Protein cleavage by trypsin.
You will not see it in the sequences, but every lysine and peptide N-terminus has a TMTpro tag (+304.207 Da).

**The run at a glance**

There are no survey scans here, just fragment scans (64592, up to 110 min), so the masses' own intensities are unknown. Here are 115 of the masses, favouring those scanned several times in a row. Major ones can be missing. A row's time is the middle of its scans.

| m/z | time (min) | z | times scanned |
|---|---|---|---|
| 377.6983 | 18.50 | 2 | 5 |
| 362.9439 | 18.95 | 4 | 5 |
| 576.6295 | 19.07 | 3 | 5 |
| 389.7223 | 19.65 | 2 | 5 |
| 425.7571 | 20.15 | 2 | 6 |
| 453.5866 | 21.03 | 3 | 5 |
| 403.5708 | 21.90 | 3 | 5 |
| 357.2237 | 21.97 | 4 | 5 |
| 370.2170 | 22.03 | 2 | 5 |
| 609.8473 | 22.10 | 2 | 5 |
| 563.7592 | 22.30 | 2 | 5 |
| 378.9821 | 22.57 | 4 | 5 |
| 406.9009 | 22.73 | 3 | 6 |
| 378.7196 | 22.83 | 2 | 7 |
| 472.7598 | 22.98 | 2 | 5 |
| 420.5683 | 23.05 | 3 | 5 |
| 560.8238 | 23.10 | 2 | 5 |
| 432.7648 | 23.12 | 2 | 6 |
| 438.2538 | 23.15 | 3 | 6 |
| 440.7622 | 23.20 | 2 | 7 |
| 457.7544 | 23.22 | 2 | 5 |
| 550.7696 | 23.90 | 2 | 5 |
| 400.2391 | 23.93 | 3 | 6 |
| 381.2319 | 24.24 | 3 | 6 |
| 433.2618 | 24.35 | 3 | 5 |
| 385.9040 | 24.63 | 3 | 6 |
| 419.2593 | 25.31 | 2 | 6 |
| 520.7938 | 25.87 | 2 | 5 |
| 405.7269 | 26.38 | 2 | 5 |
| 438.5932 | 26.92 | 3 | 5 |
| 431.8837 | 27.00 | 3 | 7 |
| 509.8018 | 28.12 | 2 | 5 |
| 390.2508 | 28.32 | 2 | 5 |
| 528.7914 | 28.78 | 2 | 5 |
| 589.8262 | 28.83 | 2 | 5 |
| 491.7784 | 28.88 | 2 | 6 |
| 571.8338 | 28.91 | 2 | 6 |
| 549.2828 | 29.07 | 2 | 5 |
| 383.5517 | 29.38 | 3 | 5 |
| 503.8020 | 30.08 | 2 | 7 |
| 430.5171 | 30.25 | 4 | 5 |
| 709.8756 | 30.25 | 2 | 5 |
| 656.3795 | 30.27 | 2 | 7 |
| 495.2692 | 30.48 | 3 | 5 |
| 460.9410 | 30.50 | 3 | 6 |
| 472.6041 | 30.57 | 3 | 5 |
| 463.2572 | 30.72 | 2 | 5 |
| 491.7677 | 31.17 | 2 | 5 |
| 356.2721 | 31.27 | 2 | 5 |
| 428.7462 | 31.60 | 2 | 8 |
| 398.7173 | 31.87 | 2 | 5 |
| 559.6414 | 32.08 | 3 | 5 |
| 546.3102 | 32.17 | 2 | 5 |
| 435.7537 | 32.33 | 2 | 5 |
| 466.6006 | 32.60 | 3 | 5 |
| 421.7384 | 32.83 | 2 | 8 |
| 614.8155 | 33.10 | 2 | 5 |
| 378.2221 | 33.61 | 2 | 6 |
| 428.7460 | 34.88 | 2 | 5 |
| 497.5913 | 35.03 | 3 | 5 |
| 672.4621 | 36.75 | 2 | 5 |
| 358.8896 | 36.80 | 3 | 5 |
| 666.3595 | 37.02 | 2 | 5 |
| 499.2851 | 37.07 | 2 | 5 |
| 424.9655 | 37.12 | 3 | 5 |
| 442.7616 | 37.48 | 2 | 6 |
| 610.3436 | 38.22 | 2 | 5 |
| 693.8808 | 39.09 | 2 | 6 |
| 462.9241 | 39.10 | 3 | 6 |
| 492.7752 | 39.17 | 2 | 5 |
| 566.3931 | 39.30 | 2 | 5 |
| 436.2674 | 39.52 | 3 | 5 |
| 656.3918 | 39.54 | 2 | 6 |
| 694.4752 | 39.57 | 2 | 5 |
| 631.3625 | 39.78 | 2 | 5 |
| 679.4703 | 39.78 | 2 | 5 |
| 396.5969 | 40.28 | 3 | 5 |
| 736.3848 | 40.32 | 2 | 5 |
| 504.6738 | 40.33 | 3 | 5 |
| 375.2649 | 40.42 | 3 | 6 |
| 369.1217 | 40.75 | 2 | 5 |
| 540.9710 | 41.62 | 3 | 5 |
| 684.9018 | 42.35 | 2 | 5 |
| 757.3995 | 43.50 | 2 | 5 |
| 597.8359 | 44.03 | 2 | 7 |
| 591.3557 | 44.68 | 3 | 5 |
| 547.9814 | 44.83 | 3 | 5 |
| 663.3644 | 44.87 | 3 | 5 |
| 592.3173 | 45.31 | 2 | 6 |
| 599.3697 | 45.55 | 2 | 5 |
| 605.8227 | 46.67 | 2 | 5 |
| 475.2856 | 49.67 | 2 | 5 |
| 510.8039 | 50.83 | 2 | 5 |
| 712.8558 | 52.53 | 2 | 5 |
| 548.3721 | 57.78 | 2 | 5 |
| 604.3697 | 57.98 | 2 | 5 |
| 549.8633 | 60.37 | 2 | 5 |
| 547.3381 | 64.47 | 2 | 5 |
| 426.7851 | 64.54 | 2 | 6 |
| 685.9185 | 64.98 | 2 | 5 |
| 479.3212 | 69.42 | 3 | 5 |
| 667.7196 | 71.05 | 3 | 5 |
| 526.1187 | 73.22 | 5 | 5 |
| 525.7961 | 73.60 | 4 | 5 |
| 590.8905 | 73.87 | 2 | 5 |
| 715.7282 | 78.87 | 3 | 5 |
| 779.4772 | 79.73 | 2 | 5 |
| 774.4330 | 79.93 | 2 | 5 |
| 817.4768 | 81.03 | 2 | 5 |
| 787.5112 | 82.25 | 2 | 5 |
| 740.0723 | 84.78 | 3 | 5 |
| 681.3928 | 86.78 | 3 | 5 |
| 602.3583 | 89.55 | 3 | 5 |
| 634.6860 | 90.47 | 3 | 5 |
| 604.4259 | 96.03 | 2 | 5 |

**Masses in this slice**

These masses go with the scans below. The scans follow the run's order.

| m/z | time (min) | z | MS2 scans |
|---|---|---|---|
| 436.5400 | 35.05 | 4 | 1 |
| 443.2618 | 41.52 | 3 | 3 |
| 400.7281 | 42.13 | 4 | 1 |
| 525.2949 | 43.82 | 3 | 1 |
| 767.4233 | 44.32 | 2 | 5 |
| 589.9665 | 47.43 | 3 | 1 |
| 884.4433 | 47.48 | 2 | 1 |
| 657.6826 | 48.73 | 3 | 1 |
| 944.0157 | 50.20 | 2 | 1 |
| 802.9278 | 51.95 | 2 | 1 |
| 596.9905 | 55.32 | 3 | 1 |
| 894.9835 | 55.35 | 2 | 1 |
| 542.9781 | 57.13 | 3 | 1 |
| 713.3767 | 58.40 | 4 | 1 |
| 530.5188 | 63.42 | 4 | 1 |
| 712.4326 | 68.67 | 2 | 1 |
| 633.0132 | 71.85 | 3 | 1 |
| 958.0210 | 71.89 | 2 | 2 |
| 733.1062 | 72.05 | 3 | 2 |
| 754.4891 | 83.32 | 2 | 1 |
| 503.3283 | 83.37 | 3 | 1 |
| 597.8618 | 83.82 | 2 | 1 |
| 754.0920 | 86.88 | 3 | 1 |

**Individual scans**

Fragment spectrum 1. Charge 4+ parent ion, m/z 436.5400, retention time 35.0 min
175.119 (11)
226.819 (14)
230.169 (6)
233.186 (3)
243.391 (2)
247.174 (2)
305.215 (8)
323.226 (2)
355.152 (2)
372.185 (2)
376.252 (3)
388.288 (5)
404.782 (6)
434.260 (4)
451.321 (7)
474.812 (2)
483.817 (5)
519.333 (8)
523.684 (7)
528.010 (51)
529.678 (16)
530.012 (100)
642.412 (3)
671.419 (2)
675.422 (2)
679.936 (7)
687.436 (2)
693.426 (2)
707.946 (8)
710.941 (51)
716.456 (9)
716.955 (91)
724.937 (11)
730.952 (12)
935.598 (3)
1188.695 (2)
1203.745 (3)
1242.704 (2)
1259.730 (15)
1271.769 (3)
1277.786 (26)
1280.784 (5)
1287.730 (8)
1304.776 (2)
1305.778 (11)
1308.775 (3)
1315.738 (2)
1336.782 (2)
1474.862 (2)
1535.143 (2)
What each peak is: 175.119 (y1), 935.598 (y6), 376.252 (b1), 404.782 (b2(2+)), 483.817 (b4(2+)), 519.333 (b5(2+)), 523.684 (b7(3+)), 474.812 (b4-18(2+)), 305.215 (whole tag)
Top hit: AKASAVKR
Posterior probability: 65%

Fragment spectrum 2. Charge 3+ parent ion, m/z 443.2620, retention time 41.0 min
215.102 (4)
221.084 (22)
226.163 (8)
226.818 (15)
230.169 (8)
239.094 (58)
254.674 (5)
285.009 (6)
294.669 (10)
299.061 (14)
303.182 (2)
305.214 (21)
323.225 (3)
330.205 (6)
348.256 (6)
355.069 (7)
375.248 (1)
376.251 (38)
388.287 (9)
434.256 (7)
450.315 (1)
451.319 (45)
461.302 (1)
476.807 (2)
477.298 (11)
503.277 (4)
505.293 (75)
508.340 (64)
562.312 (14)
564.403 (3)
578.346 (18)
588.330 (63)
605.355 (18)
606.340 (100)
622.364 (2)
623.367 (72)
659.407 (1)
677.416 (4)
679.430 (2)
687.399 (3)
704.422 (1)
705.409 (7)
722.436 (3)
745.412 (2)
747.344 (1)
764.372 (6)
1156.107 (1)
What each peak is: 451.319 (y1), 226.163 (y1(2+)), 508.340 (y2), 254.674 (y2(2+)), 623.367 (y3), 722.436 (y4), 376.251 (b1), 505.293 (b2), 606.340 (b3), 705.409 (b4), 605.355 (y3-18), 303.182 (y3-18(2+)), 704.422 (y4-18), 588.330 (b3-18), 687.399 (b4-18), 348.256 (a1), 477.298 (a2), 578.346 (a3), 677.416 (a4), 215.102 (internal-VD), 305.214 (whole tag)
Top hit: AETVDGK
Posterior probability: 99%

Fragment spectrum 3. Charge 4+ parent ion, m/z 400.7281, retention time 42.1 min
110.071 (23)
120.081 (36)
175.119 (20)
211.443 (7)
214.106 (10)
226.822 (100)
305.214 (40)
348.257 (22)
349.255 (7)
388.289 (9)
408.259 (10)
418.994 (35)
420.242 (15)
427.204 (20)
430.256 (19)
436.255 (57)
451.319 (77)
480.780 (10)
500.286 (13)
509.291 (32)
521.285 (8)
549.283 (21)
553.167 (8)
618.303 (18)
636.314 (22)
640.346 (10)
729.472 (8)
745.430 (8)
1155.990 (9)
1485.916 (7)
What each peak is: 175.119 (y1), 427.204 (y3), 214.106 (y3(2+)), 430.256 (y4(2+)), 480.780 (y5(2+)), 509.291 (y6(2+)), 436.255 (b1), 640.346 (b3), 500.286 (y6-18(2+)), 408.259 (a1), 110.071 (imm. H), 120.081 (imm. F), 305.214 (whole tag)
Top hit: MFGTKHDR
Posterior probability: 98%

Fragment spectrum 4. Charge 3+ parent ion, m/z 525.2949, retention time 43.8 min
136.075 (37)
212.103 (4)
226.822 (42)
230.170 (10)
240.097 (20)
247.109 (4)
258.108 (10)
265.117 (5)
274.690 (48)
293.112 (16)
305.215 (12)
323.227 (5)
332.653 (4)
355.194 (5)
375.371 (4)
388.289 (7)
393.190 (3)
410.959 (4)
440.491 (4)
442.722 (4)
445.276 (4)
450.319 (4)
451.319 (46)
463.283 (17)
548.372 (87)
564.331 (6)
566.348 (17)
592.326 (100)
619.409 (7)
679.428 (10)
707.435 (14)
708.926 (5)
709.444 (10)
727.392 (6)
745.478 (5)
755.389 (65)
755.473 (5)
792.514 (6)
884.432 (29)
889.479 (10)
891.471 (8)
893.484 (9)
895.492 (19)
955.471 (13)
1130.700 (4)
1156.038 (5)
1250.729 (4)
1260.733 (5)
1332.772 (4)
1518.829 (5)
What each peak is: 451.319 (y1), 548.372 (y2), 274.690 (y2(2+)), 619.409 (y3), 463.283 (b2), 592.326 (b3), 755.389 (b4), 884.432 (b5), 955.471 (b6), 445.276 (b2-18), 564.331 (a3), 727.392 (a4), 265.117 (internal-EY-28), 293.112 (internal-EY), 136.075 (imm. Y), 305.215 (whole tag)
Top hit: SAEYEAAPK
Posterior probability: 99%

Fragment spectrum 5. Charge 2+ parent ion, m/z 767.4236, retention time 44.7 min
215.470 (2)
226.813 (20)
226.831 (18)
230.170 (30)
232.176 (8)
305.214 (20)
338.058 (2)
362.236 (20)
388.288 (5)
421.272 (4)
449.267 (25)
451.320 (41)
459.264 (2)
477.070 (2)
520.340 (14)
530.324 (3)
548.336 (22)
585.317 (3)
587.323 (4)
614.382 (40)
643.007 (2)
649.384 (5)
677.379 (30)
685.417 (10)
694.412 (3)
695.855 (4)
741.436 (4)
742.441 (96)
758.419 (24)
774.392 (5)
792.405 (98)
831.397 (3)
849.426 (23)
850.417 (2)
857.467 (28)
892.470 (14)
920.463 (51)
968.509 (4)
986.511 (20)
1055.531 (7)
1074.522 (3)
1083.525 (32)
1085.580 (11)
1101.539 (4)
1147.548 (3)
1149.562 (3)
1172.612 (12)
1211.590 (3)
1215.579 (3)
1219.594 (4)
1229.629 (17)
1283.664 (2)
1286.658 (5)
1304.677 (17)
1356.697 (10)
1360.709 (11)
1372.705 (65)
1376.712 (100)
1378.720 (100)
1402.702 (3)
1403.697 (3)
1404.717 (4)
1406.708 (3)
What each peak is: 451.320 (y1), 614.382 (y2), 685.417 (y3), 742.441 (y4), 857.467 (y5), 986.511 (y6), 1085.580 (y7), 1172.612 (y8), 362.236 (b1), 449.267 (b2), 548.336 (b3), 677.379 (b4), 792.405 (b5), 849.426 (b6), 920.463 (b7), 1083.525 (b8), 968.509 (y6-18), 530.324 (b3-18), 774.392 (b5-18), 421.272 (a2), 520.340 (a3), 649.384 (a4), 892.470 (a7), 1055.531 (a8), 758.419 (parent-18(2+)), 305.214 (whole tag)
Top hit: GSVEN[Deamidated]GAYK
Posterior probability: 99%

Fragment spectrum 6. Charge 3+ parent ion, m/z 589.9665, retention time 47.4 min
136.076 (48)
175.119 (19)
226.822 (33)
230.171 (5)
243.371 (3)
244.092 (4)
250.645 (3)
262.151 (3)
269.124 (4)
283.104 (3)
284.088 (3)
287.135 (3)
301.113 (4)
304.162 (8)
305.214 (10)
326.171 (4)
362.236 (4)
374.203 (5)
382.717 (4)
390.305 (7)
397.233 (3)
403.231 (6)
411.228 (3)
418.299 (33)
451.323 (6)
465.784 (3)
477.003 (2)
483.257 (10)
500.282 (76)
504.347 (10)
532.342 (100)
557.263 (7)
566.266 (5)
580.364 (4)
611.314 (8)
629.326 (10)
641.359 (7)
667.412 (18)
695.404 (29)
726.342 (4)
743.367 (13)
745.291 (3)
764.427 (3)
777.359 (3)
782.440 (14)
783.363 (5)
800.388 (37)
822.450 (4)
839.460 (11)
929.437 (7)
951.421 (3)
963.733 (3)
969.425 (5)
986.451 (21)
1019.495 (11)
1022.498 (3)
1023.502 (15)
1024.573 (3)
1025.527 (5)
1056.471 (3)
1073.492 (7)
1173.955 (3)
What each peak is: 175.119 (y1), 304.162 (y2), 403.231 (y3), 500.282 (y4), 250.645 (y4(2+)), 629.326 (y5), 743.367 (y6), 800.388 (y7), 929.437 (y8), 986.451 (y9), 1073.492 (y10), 418.299 (b1), 532.342 (b2), 695.404 (b3), 782.440 (b4), 839.460 (b5), 1025.527 (b7), 287.135 (y2-17), 483.257 (y4-17), 611.314 (y5-18), 726.342 (y6-17), 783.363 (y7-17), 969.425 (y9-17), 1056.471 (y10-17), 764.427 (b4-18), 390.305 (a1), 504.347 (a2), 667.412 (a3), 244.092 (internal-NE), 283.104 (internal-EGN-18), 301.113 (internal-EGN), 326.171 (internal-EPV), 136.076 (imm. Y), 305.214 (whole tag)
Top hit: LNYSGEGNEPVER
Posterior probability: 99%

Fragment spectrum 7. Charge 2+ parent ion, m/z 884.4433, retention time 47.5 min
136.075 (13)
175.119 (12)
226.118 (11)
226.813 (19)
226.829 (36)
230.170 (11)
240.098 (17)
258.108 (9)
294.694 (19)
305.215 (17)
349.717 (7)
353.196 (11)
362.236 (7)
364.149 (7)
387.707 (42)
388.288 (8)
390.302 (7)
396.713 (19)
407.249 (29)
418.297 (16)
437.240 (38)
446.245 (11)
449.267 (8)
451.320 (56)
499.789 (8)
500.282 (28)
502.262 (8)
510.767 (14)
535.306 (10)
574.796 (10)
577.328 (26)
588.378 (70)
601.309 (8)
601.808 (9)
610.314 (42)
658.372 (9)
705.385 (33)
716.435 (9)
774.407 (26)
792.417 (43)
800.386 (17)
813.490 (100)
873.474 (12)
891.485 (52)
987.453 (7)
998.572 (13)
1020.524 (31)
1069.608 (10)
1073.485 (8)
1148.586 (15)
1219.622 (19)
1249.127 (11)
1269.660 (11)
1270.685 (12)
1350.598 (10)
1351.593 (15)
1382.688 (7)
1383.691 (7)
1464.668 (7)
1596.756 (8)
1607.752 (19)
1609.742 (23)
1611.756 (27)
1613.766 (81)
The same neutral mass as scan 6, in a different charge state and at about the same time. Recurring here: scan 6's b1, y1, y4, y7 and y10.
What each peak is: 175.119 (y1), 500.282 (y4), 800.386 (y7), 1073.485 (y10), 1350.598 (y12), 418.297 (b1), 390.302 (a1), 136.075 (imm. Y), 305.215 (whole tag), 1351.593 (y12 13C)
Top hit: LNYSGEGNEPVER
Posterior probability: 90%
Likely interfering peptide: GSQQSVEQAYAEAGQPQHK/3 at m/z 884.46, with 449.267 (b2), 451.320 (y1), 577.328 (b3), 588.378 (y2), 705.385 (b4), 716.435 (y3), 792.417 (b5), 813.490 (y4), 891.485 (b6), 998.572 (y6), 1020.524 (b7), 1069.608 (y7), 1148.586 (b8), 1219.622 (b9), 1382.688 (b10)

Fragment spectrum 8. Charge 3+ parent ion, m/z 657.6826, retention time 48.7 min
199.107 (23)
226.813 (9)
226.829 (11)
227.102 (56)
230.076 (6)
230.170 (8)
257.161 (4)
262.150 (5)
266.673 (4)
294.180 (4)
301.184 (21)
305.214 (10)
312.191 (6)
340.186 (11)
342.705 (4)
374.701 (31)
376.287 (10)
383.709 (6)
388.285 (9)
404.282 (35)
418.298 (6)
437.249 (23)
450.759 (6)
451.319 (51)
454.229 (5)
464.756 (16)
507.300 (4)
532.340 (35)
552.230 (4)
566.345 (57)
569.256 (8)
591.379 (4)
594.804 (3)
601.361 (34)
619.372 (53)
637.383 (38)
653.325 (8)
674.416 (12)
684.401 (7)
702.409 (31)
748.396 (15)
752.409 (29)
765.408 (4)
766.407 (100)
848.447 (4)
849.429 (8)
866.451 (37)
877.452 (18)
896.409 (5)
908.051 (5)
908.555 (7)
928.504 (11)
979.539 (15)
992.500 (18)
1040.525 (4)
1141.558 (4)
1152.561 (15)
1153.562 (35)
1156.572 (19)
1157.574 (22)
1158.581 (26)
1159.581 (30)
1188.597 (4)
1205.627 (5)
What each peak is: 451.319 (y1), 566.345 (y2), 637.383 (y3), 752.409 (y4), 866.451 (y5), 979.539 (y6), 1205.627 (y8), 404.282 (b1), 532.340 (b2), 619.372 (b3), 766.407 (b4), 992.500 (b6), 848.447 (y5-18), 849.429 (y5-17), 1188.597 (y8-17), 594.804 (y8-17(2+)), 601.361 (b3-18), 702.409 (b4-64), 748.396 (b4-18), 928.504 (b6-64), 376.287 (a1), 591.379 (a3), 199.107 (internal-PE-28), 227.102 (internal-PE), 230.076 (internal-ND), 340.186 (internal-PEI), 454.229 (internal-PEIN), 569.256 (internal-PEIND), 305.214 (whole tag)
Top hit: VQSM[Oxidation]PEINDADK
Posterior probability: 99%
Likely interfering peptide: INETDYVR/2 at m/z 657.35, with 437.249 (y3), 653.325 (y5), 877.452 (b5), 896.409 (y7), 1040.525 (b6)

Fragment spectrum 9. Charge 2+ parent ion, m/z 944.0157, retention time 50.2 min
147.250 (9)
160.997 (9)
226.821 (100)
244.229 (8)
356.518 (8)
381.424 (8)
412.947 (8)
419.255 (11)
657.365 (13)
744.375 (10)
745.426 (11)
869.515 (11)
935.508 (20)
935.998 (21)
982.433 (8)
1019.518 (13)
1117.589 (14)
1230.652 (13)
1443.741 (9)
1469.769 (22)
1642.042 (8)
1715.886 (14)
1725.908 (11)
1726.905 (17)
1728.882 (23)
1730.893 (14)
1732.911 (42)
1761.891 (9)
What each peak is: 1117.589 (y10), 1230.652 (y11), 419.255 (b1), 657.365 (b3), 869.515 (b5), 935.508 (parent-17(2+))
Top hit: NHTIVSNESAEIIR
Posterior probability: 90%

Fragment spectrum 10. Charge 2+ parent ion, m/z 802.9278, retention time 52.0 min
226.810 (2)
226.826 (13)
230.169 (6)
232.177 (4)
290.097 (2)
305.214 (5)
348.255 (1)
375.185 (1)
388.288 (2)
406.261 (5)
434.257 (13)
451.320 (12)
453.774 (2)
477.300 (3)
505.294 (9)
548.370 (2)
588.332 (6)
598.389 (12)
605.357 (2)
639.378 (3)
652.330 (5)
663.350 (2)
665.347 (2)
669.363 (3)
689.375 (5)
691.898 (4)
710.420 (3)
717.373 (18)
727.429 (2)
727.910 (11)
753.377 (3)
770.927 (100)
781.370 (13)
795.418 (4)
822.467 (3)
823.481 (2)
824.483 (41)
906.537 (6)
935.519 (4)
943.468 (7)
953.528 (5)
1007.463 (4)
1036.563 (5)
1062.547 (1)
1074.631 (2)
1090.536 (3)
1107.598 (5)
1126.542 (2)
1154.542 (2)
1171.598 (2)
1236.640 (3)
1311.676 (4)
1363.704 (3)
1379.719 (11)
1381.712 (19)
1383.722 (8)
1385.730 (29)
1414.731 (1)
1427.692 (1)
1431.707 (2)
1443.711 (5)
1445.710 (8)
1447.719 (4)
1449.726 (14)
What each peak is: 451.320 (y1), 598.389 (y2), 727.429 (y3), 824.483 (y4), 953.528 (y5), 1171.598 (y7), 434.257 (b1), 505.294 (b2), 652.330 (b3), 781.370 (b4), 1007.463 (b6), 1154.542 (b7), 935.519 (y5-18), 1036.563 (y6-64), 1107.598 (y7-64), 588.332 (b3-64), 717.373 (b4-64), 943.468 (b6-64), 1090.536 (b7-64), 406.261 (a1), 477.300 (a2), 753.377 (a4), 1126.542 (a7), 770.927 (parent-64(2+)), 305.214 (whole tag)
Top hit: EAM[Oxidation]EPEFK
Posterior probability: 99%

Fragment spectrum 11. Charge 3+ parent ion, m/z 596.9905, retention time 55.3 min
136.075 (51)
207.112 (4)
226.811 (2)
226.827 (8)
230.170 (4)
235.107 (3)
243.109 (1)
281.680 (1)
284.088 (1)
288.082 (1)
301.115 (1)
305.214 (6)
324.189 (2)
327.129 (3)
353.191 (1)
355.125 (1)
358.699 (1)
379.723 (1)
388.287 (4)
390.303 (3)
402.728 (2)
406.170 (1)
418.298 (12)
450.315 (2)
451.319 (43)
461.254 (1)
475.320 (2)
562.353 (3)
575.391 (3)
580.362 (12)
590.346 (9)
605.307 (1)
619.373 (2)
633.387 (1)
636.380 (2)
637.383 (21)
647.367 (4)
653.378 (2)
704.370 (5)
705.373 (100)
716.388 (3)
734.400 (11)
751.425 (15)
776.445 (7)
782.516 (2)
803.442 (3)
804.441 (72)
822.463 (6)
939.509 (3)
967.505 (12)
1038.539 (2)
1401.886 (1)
What each peak is: 451.319 (y1), 580.362 (y2), 637.383 (y3), 751.425 (y4), 822.463 (y5), 418.298 (b1), 475.320 (b2), 590.346 (b3), 705.373 (b4), 804.441 (b5), 967.505 (b6), 1038.539 (b7), 281.680 (y2-18(2+)), 619.373 (y3-18), 734.400 (y4-17), 402.728 (y5-18(2+)), 390.303 (a1), 562.353 (a3), 776.445 (a5), 939.509 (a6), 207.112 (internal-YA-28), 235.107 (internal-YA), 243.109 (internal-ANG), 288.082 (internal-GDD), 301.115 (internal-NGE), 406.170 (internal-YANG), 136.075 (imm. Y), 305.214 (whole tag)
Top hit: IGDDVYANGEK
Posterior probability: 99%

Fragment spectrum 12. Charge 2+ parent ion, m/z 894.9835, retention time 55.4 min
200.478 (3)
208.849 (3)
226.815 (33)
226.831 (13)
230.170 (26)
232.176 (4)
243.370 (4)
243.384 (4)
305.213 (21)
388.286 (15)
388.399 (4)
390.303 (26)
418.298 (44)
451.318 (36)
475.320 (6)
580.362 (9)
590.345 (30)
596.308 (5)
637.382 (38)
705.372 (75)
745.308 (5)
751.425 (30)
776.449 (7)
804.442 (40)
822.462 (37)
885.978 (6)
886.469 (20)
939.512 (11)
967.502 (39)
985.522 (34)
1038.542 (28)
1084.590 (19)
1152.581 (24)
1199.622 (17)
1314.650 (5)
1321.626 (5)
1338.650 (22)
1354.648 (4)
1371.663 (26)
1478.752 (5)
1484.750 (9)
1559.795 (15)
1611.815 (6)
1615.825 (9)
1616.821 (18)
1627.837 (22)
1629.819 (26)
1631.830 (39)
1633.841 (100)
Same neutral mass as scan 11, at another charge and at about the same time. The peaks in common include scan 11's b5, b6, b7, y1, y2, y3, y4 and y5.
What each peak is: 451.318 (y1), 580.362 (y2), 637.382 (y3), 751.425 (y4), 822.462 (y5), 985.522 (y6), 1084.590 (y7), 1199.622 (y8), 1314.650 (y9), 1371.663 (y10), 418.298 (b1), 475.320 (b2), 590.345 (b3), 705.372 (b4), 804.442 (b5), 967.502 (b6), 1038.542 (b7), 1152.581 (b8), 1338.650 (b10), 1354.648 (y10-17), 1321.626 (b10-17), 390.303 (a1), 776.449 (a5), 939.512 (a6), 885.978 (parent-18(2+)), 886.469 (parent-17(2+)), 305.213 (whole tag)
Top hit: IGDDVYANGEK
Posterior probability: 99%

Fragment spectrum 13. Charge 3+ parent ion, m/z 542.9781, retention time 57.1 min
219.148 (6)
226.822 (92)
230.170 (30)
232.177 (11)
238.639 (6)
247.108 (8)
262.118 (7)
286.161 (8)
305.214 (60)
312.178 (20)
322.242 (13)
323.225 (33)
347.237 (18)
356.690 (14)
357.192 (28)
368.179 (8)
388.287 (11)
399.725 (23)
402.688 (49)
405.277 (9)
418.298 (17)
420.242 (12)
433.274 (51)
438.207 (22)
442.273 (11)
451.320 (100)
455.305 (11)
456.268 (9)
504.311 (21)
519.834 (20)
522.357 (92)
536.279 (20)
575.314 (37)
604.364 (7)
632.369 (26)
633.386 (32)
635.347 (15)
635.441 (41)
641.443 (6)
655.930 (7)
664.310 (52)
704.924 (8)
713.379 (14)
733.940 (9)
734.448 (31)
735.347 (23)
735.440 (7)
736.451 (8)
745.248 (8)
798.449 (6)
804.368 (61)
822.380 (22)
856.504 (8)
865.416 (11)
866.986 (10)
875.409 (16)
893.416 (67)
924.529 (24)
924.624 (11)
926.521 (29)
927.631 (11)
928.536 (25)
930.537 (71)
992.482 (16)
What each peak is: 451.320 (y1), 522.357 (y2), 635.441 (y3), 420.242 (b1), 664.310 (b3), 735.347 (b4), 822.380 (b5), 893.416 (b6), 992.482 (b7), 804.368 (b5-18), 875.409 (b6-18), 865.416 (a6), 305.214 (whole tag)
Top hit: N[Deamidated]DEASAVLAK
Posterior probability: 99%

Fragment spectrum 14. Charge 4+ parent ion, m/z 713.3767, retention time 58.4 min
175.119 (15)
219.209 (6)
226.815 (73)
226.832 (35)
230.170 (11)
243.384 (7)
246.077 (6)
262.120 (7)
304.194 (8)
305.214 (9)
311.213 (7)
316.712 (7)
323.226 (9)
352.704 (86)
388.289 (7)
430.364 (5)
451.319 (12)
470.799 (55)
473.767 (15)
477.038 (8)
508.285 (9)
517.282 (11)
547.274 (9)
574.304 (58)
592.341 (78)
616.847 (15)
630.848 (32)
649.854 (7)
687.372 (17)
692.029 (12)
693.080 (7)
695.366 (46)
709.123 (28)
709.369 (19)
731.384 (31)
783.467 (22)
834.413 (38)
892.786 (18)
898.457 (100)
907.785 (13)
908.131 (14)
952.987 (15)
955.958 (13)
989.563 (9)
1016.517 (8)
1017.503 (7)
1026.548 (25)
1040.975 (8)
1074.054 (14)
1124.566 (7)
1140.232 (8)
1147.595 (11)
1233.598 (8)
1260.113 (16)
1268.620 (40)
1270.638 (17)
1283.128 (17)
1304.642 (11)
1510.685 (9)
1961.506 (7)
What each peak is: 175.119 (y1), 508.285 (y4), 470.799 (y5(2+)), 592.341 (y8(2+)), 649.854 (y9(2+)), 731.384 (y10(2+)), 952.987 (y14(2+)), 1017.503 (y15(2+)), 1074.054 (y16(2+)), 352.704 (b3(2+)), 473.767 (b5(2+)), 517.282 (b6(2+)), 1147.595 (b7), 574.304 (b7(2+)), 630.848 (b8(2+)), 695.366 (b9(2+)), 834.413 (b11(2+)), 955.958 (b14(2+)), 892.786 (b18(3+)), 687.372 (b3-17), 709.123 (parent-17(4+)), 305.214 (whole tag), 709.369 (parent-17(4+) 13C)
Top hit: RQDIESNLQ[Deamidated]YDAGDKGIYR
Posterior probability: 99%

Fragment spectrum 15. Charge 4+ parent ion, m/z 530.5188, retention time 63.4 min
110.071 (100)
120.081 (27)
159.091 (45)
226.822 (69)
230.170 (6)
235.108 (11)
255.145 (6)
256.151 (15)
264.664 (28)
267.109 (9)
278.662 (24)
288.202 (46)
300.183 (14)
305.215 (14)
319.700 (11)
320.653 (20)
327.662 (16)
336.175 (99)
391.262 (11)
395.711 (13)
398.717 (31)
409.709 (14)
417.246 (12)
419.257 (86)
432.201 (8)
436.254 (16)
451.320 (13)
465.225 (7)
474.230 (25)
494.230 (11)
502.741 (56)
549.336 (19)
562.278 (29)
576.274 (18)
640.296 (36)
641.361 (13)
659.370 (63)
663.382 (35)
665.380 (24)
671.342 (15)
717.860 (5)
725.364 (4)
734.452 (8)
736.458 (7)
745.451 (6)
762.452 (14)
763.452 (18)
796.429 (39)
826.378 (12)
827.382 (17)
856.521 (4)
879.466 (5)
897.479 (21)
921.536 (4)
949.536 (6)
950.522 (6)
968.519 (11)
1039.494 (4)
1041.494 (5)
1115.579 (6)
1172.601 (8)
What each peak is: 288.202 (y2), 417.246 (y3), 659.370 (y5), 796.429 (y6), 398.717 (y6(2+)), 897.479 (y7), 968.519 (y8), 1115.579 (y9), 1172.601 (y10), 419.257 (b1), 278.662 (b2(2+)), 671.342 (b3), 336.175 (b3(2+)), 409.709 (b4(2+)), 474.230 (b5(2+)), 502.741 (b6(2+)), 576.274 (b7(2+)), 641.361 (y5-18), 879.466 (y7-18), 327.662 (b3-17(2+)), 465.225 (b5-18(2+)), 494.230 (b6-17(2+)), 391.262 (a1), 267.109 (internal-HE), 110.071 (imm. H), 120.081 (imm. F), 305.215 (whole tag)
Top hit: NHDFEGFATHELEIR
Posterior probability: 99%

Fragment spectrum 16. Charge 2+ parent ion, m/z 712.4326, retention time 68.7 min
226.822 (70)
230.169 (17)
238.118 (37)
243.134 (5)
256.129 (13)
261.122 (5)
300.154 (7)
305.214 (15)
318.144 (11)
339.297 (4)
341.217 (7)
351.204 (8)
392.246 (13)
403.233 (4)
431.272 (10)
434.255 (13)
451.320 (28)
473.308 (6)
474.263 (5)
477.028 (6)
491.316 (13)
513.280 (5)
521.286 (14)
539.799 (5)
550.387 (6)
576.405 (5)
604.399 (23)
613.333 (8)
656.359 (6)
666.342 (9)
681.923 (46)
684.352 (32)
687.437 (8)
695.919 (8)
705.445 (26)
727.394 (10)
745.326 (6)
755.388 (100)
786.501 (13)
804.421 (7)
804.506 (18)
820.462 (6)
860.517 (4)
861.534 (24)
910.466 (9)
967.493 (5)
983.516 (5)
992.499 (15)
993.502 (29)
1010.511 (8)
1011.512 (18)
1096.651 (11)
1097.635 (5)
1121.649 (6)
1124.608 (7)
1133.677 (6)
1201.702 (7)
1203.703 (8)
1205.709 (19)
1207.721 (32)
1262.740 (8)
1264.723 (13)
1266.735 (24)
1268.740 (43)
What each peak is: none made
Top hit: no confident match

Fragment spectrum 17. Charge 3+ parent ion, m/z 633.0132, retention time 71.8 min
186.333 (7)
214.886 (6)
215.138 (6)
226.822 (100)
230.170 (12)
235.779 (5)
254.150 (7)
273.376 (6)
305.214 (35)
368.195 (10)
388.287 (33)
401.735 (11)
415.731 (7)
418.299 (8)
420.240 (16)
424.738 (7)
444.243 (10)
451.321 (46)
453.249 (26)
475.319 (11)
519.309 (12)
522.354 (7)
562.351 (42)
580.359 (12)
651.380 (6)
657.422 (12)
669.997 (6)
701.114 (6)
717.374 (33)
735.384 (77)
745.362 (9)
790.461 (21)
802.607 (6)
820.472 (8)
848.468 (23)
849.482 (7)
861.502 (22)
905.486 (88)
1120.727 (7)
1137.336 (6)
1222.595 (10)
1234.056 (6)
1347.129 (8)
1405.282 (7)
What each peak is: 451.321 (y1), 562.351 (y2), 790.461 (y4), 861.502 (y5), 420.240 (b1), 519.309 (b2), 735.384 (b4), 848.468 (b5), 905.486 (b6), 1222.595 (b9), 657.422 (y3-18), 717.374 (b4-18), 820.472 (a5), 215.138 (internal-TL), 305.214 (whole tag)
Top hit: DVDTLGMADIE[Dehydrated]K
Posterior probability: 80%
Other possibilities: DVDTLGMAD[Dehydrated]IEK - 10%
The fragments leave the site open.

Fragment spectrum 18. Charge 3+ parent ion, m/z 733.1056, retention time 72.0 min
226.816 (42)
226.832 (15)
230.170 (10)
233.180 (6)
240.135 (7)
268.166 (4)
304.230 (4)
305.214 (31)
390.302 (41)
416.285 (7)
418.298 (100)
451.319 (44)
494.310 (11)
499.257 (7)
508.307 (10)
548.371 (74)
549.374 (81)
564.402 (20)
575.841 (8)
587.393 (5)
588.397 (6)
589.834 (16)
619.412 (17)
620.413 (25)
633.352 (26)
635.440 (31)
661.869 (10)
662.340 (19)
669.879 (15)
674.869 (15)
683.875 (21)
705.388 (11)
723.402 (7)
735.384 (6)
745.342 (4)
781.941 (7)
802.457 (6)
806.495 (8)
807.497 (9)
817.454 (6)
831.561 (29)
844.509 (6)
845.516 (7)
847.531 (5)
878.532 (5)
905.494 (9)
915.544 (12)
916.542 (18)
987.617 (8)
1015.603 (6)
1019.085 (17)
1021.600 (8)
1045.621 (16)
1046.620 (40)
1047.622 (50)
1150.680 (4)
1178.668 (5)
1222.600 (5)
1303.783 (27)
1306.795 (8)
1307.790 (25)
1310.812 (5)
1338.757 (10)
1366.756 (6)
What each peak is: 451.319 (y1), 564.402 (y2), 635.440 (y3), 831.561 (y5), 416.285 (y5(2+)), 916.542 (b6), 1015.603 (b7), 508.307 (b7(2+)), 1178.668 (b8), 589.834 (b8(2+)), 633.352 (b9(2+)), 1366.756 (b10), 683.875 (b10(2+)), 781.941 (b12(2+)), 817.454 (b13(2+)), 802.457 (b5-17), 674.869 (b10-18(2+)), 723.402 (b11-18(2+)), 1338.757 (a10), 268.166 (internal-LGP), 305.214 (whole tag)
Top hit: RMGLGPVYSTPVALK
Posterior probability: 99%

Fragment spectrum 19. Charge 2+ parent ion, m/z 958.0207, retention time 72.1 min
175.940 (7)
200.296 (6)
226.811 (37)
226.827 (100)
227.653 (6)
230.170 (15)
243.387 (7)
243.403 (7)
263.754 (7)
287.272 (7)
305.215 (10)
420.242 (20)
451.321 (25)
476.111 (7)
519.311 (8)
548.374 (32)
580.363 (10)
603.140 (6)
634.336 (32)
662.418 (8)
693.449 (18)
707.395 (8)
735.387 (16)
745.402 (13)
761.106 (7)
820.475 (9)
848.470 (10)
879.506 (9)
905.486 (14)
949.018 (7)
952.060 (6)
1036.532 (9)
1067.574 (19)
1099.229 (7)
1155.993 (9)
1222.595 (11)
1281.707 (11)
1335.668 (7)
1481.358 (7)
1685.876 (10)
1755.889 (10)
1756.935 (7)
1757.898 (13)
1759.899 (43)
What each peak is: 451.321 (y1), 580.363 (y2), 693.449 (y3), 879.506 (y5), 1067.574 (y7), 1281.707 (y9), 420.242 (b1), 519.311 (b2), 634.336 (b3), 735.387 (b4), 848.470 (b5), 905.486 (b6), 1036.532 (b7), 1222.595 (b9), 707.395 (a4), 820.475 (a5), 949.018 (parent-18(2+)), 305.215 (whole tag)
Top hit: DVDTLGMADIEK
Posterior probability: 99%

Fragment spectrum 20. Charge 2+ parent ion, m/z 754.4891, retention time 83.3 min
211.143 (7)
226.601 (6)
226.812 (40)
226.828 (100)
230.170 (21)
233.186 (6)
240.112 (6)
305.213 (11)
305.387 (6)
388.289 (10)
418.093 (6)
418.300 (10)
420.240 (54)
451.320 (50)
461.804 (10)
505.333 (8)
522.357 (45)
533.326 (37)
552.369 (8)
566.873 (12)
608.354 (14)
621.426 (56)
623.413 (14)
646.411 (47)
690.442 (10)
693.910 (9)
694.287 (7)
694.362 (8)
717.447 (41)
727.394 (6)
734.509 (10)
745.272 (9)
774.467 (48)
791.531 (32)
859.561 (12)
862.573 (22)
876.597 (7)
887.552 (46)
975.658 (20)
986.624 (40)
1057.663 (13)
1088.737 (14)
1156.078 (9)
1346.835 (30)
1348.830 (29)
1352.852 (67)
What each peak is: 451.320 (y1), 522.357 (y2), 621.426 (y3), 734.509 (y4), 791.531 (y5), 862.573 (y6), 975.658 (y7), 1088.737 (y8), 420.240 (b1), 533.326 (b2), 646.411 (b3), 717.447 (b4), 774.467 (b5), 887.552 (b6), 986.624 (b7), 1057.663 (b8), 505.333 (a2), 859.561 (a6), 305.213 (whole tag)
Top hit: DLLAGIVAK
Posterior probability: 99%

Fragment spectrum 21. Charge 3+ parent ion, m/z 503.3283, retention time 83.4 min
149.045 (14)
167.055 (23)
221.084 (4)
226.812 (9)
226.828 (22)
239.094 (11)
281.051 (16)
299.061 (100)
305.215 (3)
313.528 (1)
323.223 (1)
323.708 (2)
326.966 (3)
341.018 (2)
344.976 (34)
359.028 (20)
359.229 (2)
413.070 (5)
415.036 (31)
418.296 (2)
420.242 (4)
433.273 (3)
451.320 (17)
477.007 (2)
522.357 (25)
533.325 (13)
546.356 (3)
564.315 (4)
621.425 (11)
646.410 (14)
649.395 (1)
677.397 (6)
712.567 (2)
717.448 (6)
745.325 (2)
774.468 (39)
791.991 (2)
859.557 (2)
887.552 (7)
Same neutral mass as scan 20, at another charge and at about the same time. Shared peaks include scan 20's b2, b3, b4, b5, b6, y1, y2 and y3.
What each peak is: 451.320 (y1), 522.357 (y2), 621.425 (y3), 420.242 (b1), 533.325 (b2), 646.410 (b3), 717.448 (b4), 774.468 (b5), 887.552 (b6), 859.557 (a6), 305.215 (whole tag)
Top hit: DLLAGIVAK
Posterior probability: 99%

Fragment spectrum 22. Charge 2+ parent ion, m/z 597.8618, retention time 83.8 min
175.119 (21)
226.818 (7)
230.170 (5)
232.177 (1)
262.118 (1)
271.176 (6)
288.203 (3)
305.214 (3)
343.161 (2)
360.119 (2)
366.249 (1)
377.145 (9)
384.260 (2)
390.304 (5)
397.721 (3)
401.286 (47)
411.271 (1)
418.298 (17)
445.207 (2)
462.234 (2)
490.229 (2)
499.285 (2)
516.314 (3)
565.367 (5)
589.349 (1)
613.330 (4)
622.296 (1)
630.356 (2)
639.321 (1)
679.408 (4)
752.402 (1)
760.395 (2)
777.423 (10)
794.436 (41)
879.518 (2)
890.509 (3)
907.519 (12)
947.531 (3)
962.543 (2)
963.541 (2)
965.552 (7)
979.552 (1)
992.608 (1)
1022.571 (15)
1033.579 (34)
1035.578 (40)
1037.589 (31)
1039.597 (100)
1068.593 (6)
What each peak is: 175.119 (y1), 288.203 (y2), 401.286 (y3), 516.314 (y4), 630.356 (y5), 777.423 (y6), 418.298 (b1), 565.367 (b2), 679.408 (b3), 794.436 (b4), 907.519 (b5), 271.176 (y2-17), 384.260 (y3-17), 499.285 (y4-17), 613.330 (y5-17), 760.395 (y6-17), 390.304 (a1), 879.518 (a5), 589.349 (parent-17(2+)), 262.118 (internal-FN), 343.161 (internal-NDL), 377.145 (internal-FND), 490.229 (internal-FNDL), 305.214 (whole tag)
Top hit: IFNDLLR
Posterior probability: 99%

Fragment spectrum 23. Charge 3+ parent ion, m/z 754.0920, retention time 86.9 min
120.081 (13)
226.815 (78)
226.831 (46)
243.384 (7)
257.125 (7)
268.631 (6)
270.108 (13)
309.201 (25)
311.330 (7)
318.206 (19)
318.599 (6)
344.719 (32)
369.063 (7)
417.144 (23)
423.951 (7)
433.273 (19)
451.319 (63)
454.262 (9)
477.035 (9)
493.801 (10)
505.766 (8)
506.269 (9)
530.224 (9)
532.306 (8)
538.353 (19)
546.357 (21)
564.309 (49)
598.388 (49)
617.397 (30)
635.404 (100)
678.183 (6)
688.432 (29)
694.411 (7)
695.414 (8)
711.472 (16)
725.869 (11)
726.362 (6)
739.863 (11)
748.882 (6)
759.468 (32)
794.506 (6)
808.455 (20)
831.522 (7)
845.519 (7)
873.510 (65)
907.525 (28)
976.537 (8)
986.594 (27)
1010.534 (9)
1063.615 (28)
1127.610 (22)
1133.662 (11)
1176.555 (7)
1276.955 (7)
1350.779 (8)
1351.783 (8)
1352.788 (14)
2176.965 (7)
What each peak is: 451.319 (y1), 598.388 (y2), 711.472 (y3), 1127.610 (y7), 564.309 (y7(2+)), 433.273 (b1), 546.357 (b2), 617.397 (b3), 688.432 (b4), 759.468 (b5), 873.510 (b6), 986.594 (b7), 1133.662 (b8), 794.506 (y4-64), 1063.615 (y7-64), 532.306 (y7-64(2+)), 845.519 (a6), 257.125 (internal-AAN), 270.108 (internal-PGD), 417.144 (internal-PGDM[Oxidation]), 530.224 (internal-PGDM[Oxidation]L), 120.081 (imm. F)
Top hit: QLAAANIFPGDM[Oxidation]LFK
Posterior probability: 99%

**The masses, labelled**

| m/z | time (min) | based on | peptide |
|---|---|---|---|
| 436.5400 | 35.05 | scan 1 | AKASAVKR (uncertain) |
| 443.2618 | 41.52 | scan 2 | AETVDGK |
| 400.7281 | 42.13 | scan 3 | MFGTKHDR |
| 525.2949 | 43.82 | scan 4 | SAEYEAAPK |
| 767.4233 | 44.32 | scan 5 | GSVEN[Deamidated]GAYK |
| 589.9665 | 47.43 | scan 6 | LNYSGEGNEPVER |
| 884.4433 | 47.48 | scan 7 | LNYSGEGNEPVER |
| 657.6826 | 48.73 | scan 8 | VQSM[Oxidation]PEINDADK |
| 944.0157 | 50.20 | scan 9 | NHTIVSNESAEIIR |
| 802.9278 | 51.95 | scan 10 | EAM[Oxidation]EPEFK |
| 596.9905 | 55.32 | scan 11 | IGDDVYANGEK |
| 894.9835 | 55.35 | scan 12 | IGDDVYANGEK |
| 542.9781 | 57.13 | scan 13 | N[Deamidated]DEASAVLAK |
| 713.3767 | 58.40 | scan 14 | RQDIESNLQ[Deamidated]YDAGDKGIYR |
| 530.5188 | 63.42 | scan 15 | NHDFEGFATHELEIR |
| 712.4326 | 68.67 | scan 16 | unknown |
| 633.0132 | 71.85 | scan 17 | DVDTLGMADIE[Dehydrated]K (site uncertain) |
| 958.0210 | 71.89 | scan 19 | DVDTLGMADIEK |
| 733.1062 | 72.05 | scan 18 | RMGLGPVYSTPVALK |
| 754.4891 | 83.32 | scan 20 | DLLAGIVAK |
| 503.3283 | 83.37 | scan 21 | DLLAGIVAK |
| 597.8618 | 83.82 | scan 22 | IFNDLLR |
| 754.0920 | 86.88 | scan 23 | QLAAANIFPGDM[Oxidation]LFK |